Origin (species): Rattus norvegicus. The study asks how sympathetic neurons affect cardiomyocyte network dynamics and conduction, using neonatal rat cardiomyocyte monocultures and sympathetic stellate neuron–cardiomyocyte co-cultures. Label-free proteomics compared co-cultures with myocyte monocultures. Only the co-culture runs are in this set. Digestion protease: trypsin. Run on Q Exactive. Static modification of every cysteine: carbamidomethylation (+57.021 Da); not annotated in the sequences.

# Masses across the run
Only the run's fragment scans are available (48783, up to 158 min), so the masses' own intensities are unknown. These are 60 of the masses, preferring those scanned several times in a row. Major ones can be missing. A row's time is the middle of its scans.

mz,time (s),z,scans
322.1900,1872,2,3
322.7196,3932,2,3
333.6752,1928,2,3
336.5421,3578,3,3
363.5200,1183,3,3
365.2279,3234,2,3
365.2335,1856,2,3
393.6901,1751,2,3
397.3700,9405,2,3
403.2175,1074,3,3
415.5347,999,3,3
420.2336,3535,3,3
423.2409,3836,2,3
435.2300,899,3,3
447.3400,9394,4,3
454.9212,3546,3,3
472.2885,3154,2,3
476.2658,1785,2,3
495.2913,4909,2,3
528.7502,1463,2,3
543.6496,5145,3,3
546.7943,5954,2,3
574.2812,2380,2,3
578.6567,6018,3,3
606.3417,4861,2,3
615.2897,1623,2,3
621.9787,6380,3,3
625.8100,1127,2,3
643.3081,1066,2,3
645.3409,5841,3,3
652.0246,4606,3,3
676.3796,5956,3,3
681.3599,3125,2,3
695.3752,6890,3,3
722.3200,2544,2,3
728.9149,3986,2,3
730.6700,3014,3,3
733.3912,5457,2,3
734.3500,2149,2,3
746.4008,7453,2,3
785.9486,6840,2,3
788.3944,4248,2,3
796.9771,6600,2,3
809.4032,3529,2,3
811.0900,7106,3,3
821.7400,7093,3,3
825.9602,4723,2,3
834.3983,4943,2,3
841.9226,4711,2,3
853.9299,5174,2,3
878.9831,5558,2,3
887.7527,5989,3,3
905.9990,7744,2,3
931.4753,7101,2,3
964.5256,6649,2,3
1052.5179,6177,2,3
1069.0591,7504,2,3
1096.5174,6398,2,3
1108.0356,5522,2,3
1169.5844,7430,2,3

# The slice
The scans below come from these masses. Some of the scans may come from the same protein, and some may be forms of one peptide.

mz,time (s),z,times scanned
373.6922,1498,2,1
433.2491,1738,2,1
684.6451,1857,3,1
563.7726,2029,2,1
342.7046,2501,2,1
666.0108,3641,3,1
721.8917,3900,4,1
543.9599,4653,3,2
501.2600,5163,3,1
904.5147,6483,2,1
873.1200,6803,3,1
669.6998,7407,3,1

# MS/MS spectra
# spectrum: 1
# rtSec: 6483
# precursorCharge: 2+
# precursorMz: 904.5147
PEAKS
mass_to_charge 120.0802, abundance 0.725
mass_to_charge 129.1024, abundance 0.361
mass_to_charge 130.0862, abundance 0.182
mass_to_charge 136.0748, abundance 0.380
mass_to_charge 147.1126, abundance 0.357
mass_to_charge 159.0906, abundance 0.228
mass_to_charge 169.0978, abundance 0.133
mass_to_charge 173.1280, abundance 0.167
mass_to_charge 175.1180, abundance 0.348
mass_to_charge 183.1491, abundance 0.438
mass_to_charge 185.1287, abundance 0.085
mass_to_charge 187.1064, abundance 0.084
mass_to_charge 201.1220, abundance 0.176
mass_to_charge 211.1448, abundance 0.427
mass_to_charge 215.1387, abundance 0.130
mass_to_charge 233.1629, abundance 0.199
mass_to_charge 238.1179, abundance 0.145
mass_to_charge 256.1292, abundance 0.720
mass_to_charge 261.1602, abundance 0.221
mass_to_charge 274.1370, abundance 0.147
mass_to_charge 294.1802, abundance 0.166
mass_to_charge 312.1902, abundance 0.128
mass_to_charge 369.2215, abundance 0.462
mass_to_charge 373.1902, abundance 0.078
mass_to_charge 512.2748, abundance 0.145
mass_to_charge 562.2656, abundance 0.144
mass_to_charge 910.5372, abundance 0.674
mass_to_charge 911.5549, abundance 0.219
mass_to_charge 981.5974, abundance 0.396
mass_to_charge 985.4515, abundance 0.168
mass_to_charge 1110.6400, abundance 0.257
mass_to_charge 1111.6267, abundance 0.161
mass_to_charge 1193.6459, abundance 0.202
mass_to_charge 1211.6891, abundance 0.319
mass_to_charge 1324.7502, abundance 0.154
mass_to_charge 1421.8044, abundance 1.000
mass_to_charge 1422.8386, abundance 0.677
Marked peaks: 175.1180 y1, 369.2215 y3, 910.5372 y8, 1110.6400 y10, 1324.7502 y12, 1421.8044 y13, 187.1064 b2, 274.1370 b3, 1193.6459 y11-H2O, 169.0978 b2-H2O, 256.1292 b3-H2O, 173.1280 int SL-CO, 183.1491 int LP-CO, 201.1220 int SL, 211.1448 int LP, 215.1387 int LT, 233.1629 int FI-CO, 261.1602 int FI, 294.1802 int PLT-H2O, 312.1902 int PLT, 120.0802 imm(F)
Candidate: VSSLPLTEAPAFILPPR
Match probability: 99%
Source protein: Myosin light chain kinase, smooth muscle (Mylk, D3ZFU9)

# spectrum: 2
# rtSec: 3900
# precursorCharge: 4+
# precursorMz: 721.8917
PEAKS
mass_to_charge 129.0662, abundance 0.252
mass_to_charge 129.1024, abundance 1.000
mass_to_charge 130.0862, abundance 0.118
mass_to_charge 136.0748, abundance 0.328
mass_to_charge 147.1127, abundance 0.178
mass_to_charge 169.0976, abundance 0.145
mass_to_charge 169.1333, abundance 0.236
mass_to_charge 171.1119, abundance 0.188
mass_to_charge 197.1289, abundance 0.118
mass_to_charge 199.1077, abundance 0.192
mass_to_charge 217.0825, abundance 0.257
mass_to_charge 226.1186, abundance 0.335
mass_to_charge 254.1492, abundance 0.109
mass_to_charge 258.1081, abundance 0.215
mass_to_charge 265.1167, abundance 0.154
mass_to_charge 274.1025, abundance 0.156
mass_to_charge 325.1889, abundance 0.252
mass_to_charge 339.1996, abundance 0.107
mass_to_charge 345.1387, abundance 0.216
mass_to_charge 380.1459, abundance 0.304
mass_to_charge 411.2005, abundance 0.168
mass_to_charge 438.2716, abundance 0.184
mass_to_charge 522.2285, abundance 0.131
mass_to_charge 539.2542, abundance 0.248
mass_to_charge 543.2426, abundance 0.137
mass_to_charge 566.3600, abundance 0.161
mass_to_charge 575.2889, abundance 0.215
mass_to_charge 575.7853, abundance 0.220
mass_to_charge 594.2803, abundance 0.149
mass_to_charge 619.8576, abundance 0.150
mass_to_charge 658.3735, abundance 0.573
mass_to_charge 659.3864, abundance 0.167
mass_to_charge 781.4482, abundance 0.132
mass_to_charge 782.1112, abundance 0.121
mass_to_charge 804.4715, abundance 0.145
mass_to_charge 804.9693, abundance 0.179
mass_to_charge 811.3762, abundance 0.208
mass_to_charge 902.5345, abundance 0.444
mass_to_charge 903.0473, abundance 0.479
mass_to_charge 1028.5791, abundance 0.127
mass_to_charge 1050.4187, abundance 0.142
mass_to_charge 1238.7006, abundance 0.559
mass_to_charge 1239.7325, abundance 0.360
Marked peaks: 147.1127 y1, 658.3735 y6, 1028.5791 y10, 1238.7006 y12, 619.8576 y12++, 804.4715 y16++, 902.5345 y18++, 781.4482 y24+++, 129.0662 b2, 258.1081 b3, 345.1387 b4, 543.2426 b6, 129.1024 y1-H2O, 130.0862 y1-NH3, 226.1186 int PAG, 254.1492 int PVG, 274.1025 int GES, 325.1889 int QPV, 411.2005 int NAQP, 438.2716 int PVGAL, 539.2542 int PAGNAQ, 804.9693 y16++ M+1
Candidate: AGESPTPAGNAQPVGALKPIGNAKPAETLK
Match probability: 90%
Source protein: Myosin light chain kinase, smooth muscle (Mylk, D3ZFU9)

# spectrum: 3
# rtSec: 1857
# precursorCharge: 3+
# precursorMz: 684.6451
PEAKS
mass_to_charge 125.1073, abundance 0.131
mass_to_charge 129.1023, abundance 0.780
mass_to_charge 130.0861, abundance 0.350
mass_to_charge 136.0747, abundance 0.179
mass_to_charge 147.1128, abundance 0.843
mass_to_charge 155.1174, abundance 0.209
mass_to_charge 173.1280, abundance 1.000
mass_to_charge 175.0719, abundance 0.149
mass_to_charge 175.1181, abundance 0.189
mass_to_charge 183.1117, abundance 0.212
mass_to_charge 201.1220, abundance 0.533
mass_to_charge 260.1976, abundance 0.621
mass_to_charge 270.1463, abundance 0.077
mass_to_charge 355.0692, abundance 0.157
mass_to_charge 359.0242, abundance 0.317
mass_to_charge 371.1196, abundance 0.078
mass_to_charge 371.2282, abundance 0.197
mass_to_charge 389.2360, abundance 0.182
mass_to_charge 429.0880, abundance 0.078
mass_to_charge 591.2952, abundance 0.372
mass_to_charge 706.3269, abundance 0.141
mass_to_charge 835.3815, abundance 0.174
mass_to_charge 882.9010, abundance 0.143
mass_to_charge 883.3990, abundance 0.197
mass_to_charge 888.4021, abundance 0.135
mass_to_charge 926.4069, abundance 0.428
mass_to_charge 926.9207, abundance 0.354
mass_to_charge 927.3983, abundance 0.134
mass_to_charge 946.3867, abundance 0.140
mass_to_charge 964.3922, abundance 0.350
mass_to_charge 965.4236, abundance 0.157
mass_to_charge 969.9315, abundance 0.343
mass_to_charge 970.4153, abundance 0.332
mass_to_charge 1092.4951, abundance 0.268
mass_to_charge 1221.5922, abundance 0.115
Marked peaks: 147.1128 y1, 260.1976 y2, 389.2360 y3, 591.2952 y5, 706.3269 y6, 835.3815 y7, 964.3922 y8, 1092.4951 y9, 882.9010 y15++, 926.4069 y16++, 969.9315 y17++, 201.1220 b2, 129.1023 y1-H2O, 130.0861 y1-NH3, 371.2282 y3-H2O, 946.3867 y8-H2O, 183.1117 b2-H2O, 270.1463 b3-H2O, 173.1280 a2, 175.0719 int SS, 883.3990 y15++ M+1
Candidate: LSSGNEEDKKEEDSDEIK
Match probability: 99%
Source protein: Cysteine and histidine-rich domain-containing protein 1 (Chordc1, D4A4T9)

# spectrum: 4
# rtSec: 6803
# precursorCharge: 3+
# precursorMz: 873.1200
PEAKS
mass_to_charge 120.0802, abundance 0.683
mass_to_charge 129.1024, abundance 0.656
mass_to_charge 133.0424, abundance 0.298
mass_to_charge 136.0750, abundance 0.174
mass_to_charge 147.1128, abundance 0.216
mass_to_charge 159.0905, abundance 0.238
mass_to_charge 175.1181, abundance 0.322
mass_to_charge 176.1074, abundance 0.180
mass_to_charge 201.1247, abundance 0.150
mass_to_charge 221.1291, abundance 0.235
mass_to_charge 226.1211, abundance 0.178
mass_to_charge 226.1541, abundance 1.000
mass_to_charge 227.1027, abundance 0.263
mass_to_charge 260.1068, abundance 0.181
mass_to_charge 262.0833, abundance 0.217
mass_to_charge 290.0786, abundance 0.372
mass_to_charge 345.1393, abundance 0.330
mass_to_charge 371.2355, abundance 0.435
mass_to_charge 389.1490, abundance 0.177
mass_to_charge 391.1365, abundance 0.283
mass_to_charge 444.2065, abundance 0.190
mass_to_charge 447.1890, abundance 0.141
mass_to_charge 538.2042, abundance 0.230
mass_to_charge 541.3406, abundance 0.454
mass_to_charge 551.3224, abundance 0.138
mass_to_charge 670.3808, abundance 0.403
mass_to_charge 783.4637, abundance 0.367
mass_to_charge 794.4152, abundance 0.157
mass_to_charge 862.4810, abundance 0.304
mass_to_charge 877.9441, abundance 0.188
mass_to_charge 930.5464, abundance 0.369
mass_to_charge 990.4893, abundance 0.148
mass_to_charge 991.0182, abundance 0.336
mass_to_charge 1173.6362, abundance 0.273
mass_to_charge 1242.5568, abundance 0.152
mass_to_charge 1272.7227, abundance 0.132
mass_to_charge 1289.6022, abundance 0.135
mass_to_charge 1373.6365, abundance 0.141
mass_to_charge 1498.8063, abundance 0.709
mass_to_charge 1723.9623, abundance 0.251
Marked peaks: 175.1181 y1, 371.2355 y3, 541.3406 y5, 670.3808 y6, 783.4637 y7, 930.5464 y8, 1173.6362 y10, 1272.7227 y11, 1498.8063 y13, 1723.9623 y15, 862.4810 y15++, 538.2042 b4, 391.1365 b3-H2O, 221.1291 a2, 226.1541 int PK, 227.1027 int PE, 262.0833 int TC, 290.0786 int CE, 389.1490 int CEV, 120.0802 imm(F), 133.0424 imm(C(cam)), 159.0905 imm(W)
Candidate: FTCEVSGIPKPEVGWFLEGIPVR
Match probability: 99%
Source protein: Myosin light chain kinase, smooth muscle (Mylk, D3ZFU9)

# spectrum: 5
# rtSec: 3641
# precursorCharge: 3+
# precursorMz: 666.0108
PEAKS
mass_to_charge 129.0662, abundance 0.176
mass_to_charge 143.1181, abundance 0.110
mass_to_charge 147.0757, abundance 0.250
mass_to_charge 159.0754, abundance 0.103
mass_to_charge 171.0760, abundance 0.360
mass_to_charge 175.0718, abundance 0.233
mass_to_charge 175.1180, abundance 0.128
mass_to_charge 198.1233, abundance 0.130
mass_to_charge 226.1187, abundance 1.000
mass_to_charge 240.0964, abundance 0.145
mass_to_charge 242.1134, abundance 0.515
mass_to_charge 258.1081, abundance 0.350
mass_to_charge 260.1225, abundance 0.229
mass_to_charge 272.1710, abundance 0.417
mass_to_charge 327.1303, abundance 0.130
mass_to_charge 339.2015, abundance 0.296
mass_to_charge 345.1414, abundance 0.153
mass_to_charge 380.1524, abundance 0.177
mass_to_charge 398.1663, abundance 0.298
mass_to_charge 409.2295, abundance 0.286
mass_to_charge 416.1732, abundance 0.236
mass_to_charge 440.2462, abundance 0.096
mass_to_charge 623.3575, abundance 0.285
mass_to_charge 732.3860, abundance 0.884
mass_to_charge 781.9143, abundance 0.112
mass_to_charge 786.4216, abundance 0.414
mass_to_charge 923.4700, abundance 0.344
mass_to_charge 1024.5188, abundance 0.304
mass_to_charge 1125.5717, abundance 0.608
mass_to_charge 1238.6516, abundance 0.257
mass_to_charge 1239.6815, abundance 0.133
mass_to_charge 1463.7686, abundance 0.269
Marked peaks: none
Candidate: unknown

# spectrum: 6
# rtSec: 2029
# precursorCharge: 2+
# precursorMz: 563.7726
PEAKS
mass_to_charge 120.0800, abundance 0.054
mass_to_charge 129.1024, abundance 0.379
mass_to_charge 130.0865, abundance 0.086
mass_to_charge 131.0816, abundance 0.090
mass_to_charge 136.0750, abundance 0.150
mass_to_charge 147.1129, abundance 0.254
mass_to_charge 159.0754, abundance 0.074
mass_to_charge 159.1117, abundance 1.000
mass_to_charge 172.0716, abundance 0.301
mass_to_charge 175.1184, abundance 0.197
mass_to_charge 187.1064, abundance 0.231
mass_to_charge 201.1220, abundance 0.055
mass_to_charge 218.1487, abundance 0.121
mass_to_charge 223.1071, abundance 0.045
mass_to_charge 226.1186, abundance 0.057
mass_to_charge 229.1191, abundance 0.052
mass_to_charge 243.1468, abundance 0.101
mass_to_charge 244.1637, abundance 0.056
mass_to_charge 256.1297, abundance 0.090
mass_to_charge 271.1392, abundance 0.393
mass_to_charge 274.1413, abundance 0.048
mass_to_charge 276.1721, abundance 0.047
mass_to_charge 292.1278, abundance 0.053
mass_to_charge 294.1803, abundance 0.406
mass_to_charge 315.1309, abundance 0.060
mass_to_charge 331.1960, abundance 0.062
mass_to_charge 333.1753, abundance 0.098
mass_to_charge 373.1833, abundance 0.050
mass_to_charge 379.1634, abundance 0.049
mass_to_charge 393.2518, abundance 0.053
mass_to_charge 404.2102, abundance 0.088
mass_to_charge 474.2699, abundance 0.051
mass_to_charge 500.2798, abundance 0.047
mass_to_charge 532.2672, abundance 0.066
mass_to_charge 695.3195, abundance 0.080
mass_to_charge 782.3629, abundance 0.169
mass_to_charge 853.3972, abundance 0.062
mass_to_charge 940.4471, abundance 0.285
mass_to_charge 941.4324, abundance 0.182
Marked peaks: 147.1129 y1, 218.1487 y2, 333.1753 y3, 404.2102 y4, 532.2672 y5, 695.3195 y6, 782.3629 y7, 853.3972 y8, 940.4471 y9, 187.1064 b2, 274.1413 b3, 129.1024 y1-H2O, 130.0865 y1-NH3, 201.1220 y2-NH3, 256.1297 b3-H2O, 159.1117 a2, 131.0816 int SA-CO, 159.0754 int SA, 292.1278 int YQ, 315.1309 int QAD, 136.0750 imm(Y)
Candidate: SVSASYQADAK
Match probability: 99%
Source protein: Delta(14)-sterol reductase LBR (Lbr, O08984)

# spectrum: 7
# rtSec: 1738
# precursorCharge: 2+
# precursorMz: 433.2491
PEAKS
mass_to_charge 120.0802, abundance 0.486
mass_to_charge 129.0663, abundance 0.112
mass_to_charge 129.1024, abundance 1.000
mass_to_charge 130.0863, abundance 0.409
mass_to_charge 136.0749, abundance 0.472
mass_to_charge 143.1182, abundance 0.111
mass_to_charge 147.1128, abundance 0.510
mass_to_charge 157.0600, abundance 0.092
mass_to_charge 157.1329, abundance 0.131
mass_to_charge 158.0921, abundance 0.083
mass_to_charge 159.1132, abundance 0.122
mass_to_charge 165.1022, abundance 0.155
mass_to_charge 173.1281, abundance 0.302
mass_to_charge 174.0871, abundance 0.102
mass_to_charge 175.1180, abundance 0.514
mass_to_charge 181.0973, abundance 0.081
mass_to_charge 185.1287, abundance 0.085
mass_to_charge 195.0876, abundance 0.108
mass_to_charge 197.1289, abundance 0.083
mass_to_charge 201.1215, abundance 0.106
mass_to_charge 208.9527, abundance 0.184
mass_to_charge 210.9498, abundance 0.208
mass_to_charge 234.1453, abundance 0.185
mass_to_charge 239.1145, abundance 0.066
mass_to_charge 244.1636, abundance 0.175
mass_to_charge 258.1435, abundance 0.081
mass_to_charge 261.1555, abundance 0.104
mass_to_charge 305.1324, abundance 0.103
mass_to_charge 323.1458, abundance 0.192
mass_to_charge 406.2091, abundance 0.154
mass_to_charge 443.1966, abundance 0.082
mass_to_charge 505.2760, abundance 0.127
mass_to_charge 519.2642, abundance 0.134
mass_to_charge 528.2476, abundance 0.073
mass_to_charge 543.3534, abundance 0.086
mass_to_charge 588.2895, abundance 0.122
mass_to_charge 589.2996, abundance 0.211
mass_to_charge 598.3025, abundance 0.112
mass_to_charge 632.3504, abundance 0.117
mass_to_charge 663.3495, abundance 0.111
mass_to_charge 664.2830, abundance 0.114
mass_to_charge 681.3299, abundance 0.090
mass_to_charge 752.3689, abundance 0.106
Marked peaks: 147.1128 y1, 234.1453 y2, 543.3534 y5, 195.0876 b2, 323.1458 b3, 519.2642 b5, 632.3504 b6, 129.1024 y1-H2O, 130.0863 y1-NH3, 305.1324 b3-H2O
Candidate: HGQPVLSK
Match probability: 90%
Source protein: Myosin light chain kinase, smooth muscle (Mylk, D3ZFU9)

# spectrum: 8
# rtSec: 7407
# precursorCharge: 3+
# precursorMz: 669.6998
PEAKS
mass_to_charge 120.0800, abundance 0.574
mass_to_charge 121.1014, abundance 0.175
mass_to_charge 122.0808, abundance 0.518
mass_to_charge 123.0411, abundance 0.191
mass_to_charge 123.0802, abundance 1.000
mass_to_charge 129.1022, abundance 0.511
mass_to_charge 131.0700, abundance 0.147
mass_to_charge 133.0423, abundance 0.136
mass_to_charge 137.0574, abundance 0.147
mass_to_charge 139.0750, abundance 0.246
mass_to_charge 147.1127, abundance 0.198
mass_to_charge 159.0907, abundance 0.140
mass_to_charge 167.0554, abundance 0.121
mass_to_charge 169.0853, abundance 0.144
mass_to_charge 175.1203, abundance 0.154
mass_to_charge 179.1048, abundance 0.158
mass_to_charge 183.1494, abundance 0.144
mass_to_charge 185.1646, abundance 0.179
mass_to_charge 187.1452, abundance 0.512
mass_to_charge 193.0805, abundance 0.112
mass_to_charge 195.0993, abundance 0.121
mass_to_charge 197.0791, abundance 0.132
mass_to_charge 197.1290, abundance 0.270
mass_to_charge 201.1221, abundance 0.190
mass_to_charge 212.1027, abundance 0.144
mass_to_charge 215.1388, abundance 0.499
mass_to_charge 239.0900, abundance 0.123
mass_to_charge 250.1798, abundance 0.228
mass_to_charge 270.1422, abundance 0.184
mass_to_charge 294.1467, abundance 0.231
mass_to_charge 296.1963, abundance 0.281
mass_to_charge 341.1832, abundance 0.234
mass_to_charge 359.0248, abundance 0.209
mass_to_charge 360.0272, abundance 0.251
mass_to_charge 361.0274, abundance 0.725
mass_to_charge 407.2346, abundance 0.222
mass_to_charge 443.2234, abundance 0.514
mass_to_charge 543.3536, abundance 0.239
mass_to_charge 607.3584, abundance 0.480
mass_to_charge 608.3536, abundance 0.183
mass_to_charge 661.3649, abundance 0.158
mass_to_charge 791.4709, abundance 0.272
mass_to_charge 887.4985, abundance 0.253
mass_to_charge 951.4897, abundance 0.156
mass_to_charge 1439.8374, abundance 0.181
Marked peaks: none
Candidate: unassigned

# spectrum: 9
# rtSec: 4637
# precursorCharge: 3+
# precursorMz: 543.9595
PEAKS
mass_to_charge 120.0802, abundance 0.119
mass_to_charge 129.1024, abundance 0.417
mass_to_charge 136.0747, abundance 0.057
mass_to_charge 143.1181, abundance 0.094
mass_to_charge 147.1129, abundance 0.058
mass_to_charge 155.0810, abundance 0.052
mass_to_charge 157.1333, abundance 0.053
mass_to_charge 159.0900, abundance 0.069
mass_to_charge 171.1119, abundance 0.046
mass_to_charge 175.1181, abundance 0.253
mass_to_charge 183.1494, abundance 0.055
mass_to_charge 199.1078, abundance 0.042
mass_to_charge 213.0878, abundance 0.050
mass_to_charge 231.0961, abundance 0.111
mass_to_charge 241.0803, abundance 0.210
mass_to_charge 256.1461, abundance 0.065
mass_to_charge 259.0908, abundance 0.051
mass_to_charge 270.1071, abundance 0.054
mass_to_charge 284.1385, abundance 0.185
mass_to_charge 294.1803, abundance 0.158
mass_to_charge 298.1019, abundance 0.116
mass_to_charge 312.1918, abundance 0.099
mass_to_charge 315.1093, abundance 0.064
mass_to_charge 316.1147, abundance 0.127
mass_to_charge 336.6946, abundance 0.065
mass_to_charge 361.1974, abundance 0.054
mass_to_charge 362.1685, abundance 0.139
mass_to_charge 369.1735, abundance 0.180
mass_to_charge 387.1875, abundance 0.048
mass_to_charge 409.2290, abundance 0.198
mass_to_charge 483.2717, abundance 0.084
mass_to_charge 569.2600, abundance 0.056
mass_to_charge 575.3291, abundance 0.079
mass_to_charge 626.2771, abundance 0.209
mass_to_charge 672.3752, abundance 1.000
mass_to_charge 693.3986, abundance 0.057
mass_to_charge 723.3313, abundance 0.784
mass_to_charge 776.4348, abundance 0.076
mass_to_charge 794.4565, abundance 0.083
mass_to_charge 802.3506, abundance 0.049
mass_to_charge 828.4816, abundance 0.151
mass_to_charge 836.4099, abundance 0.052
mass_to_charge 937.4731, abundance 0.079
Marked peaks: 175.1181 y1, 409.2290 y3, 569.2600 y4, 626.2771 y5, 723.3313 y6, 362.1685 y6++, 836.4099 y7, 937.4731 y8, 483.2717 b4, 693.3986 b6, 794.4565 b7, 776.4348 b7-H2O, 294.1803 int PLT-H2O, 312.1918 int PLT, 315.1093 int PGC, 159.0900 imm(W)
Candidate: KAPWPLTLPGCPHR
Match probability: 99%
Source protein: Lysosomal acid phosphatase (Acp2, P20611)

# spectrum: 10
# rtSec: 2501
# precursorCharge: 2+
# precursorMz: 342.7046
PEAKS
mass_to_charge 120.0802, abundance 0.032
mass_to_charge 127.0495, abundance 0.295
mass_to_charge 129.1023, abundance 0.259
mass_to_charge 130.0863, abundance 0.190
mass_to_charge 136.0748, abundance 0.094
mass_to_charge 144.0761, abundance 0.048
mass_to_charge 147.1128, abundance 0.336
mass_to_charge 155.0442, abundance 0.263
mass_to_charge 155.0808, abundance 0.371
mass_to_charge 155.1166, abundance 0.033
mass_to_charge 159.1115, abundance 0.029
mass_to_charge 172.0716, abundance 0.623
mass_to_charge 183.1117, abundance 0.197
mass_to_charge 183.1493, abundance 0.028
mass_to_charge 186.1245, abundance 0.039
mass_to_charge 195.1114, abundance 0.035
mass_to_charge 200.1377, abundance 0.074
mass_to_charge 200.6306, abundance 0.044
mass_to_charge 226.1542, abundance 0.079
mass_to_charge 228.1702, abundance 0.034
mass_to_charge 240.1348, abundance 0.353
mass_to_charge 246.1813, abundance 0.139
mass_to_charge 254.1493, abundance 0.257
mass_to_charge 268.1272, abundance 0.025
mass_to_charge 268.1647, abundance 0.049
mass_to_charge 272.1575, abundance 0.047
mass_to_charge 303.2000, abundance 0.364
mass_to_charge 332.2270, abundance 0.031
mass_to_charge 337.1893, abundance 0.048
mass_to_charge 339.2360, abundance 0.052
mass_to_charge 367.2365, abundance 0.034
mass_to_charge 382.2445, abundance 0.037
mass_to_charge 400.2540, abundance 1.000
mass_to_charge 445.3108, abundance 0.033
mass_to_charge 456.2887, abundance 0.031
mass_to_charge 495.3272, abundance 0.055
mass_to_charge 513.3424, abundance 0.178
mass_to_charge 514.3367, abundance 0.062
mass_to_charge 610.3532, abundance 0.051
Marked peaks: 147.1128 y1, 246.1813 y2, 303.2000 y3, 400.2540 y4, 200.6306 y4++, 513.3424 y5, 172.0716 b2, 129.1023 y1-H2O, 130.0863 y1-NH3, 228.1702 y2-H2O, 382.2445 y4-H2O, 610.3532 y6-NH3, 155.0442 b2-NH3, 268.1272 b3-NH3, 144.0761 a2, 155.0808 int PG, 254.1493 int PGV, 268.1647 int LPG, 367.2365 int LPGV
Candidate: GNLPGVK
Match probability: 98%
Source protein: Prolyl 4-hydroxylase subunit alpha-1 (P4ha1, P54001)

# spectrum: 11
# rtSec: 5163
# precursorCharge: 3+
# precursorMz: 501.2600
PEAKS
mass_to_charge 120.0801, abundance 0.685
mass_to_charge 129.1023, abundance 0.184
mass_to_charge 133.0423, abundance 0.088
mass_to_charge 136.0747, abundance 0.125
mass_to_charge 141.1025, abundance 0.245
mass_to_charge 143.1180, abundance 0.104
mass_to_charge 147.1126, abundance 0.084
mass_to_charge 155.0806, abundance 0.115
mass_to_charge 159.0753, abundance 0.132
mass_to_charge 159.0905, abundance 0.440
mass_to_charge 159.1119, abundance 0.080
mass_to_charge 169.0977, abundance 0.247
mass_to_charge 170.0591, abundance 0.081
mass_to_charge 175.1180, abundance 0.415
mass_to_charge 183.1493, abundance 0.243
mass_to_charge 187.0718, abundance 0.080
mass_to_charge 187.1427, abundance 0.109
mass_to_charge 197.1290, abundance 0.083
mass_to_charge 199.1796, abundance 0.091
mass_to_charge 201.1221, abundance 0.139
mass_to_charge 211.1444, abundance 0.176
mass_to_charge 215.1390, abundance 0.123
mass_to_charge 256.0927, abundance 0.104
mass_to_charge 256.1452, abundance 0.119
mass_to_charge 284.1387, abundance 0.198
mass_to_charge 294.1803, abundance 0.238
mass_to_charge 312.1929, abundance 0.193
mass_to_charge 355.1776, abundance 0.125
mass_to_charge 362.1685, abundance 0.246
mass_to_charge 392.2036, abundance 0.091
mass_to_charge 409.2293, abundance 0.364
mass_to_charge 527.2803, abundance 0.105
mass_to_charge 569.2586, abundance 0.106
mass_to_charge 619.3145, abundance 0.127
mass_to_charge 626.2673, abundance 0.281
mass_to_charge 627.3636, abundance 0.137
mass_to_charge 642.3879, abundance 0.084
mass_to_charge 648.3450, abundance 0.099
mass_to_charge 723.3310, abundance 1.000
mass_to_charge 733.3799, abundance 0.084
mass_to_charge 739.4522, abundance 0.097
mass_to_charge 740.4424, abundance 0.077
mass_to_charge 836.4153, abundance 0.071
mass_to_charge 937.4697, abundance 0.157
Relative to scan 9, the neutral mass is about 128.10 Da lighter. The peaks in common include that scan's y1, y3, y4, y6, y6++, y7 and y8. Shifted by that mass: that scan's b4 to 355.1776 (b3 here).
Marked peaks: 175.1180 y1, 409.2293 y3, 569.2586 y4, 723.3310 y6, 362.1685 y6++, 836.4153 y7, 937.4697 y8, 169.0977 b2, 355.1776 b3, 392.2036 y3-NH3, 648.3450 b6-H2O, 141.1025 a2, 155.0806 int PG, 183.1493 int PL-CO, 187.1427 int LT-CO, 197.1290 int LT-H2O, 211.1444 int PL, 215.1390 int LT, 256.1452 int PW-CO, 284.1387 int PW, 294.1803 int PLT-H2O, 312.1929 int PLT, 133.0423 imm(C(cam)), 159.0905 imm(W)
Candidate: APWPLTLPGCPHR
Match probability: 99%
Source protein: Lysosomal acid phosphatase (Acp2, P20611)

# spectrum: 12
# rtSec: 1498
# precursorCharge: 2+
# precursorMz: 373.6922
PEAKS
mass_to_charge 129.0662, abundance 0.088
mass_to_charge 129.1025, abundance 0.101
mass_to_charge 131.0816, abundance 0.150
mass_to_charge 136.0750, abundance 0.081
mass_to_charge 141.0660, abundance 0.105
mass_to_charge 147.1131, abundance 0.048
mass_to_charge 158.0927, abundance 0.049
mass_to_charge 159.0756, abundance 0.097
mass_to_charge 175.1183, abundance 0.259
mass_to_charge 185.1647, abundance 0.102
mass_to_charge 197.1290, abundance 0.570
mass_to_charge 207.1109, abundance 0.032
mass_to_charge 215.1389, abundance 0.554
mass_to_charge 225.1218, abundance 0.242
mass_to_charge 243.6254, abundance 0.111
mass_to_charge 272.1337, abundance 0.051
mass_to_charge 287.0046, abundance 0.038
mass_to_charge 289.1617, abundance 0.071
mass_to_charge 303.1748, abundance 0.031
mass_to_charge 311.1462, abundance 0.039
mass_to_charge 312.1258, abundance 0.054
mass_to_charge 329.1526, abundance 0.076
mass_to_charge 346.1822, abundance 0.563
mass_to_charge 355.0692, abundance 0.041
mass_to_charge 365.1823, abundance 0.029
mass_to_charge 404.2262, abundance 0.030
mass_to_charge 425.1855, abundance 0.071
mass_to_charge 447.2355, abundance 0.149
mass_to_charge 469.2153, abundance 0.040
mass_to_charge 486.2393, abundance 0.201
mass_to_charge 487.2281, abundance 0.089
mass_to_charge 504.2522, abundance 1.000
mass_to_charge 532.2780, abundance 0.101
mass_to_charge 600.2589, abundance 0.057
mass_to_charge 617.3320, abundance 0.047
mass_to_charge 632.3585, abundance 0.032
Marked peaks: 175.1183 y1, 289.1617 y2, 346.1822 y3, 447.2355 y4, 504.2522 y5, 617.3320 y6, 158.0927 y1-NH3, 272.1337 y2-NH3, 329.1526 y3-NH3, 486.2393 y5-H2O, 487.2281 y5-NH3, 243.6254 y5-H2O++, 225.1218 b2-H2O, 215.1389 a2, 365.1823 precursor-NH3++, 131.0816 int GT-CO, 141.0660 int GT-H2O, 159.0756 int GT
Candidate: ELGTGNR
Match probability: 99%
Source protein: Prolyl 4-hydroxylase subunit alpha-1 (P4ha1, P54001)

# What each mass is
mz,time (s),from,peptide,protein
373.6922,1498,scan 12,ELGTGNR,P4ha1
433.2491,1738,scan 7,HGQPVLSK,Mylk
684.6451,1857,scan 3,LSSGNEEDKKEEDSDEIK,Chordc1
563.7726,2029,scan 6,SVSASYQADAK,Lbr
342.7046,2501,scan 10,GNLPGVK,P4ha1
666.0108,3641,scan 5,not assigned,-
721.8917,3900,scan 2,AGESPTPAGNAQPVGALKPIGNAKPAETLK,Mylk
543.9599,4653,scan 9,KAPWPLTLPGCPHR,Acp2
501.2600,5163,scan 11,APWPLTLPGCPHR,Acp2
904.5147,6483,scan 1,VSSLPLTEAPAFILPPR,Mylk
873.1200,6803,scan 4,FTCEVSGIPKPEVGWFLEGIPVR,Mylk
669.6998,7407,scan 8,not assigned,-

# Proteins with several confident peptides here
- Scans 1, 2, 4 and 7: 4 peptides of Myosin light chain kinase, smooth muscle (Mylk, D3ZFU9). These scans cover residues 33-49, 140-147, 429-451 and 1003-1032 of its 1961 residues.
- Scans 9 and 11: 2 peptides of Lysosomal acid phosphatase (Acp2, P20611). These scans cover residues 335-348 of its 423 residues.
- Scans 10 and 12: 2 peptides of Prolyl 4-hydroxylase subunit alpha-1 (P4ha1, P54001). These scans cover residues 151-157 and 443-449 of its 534 residues.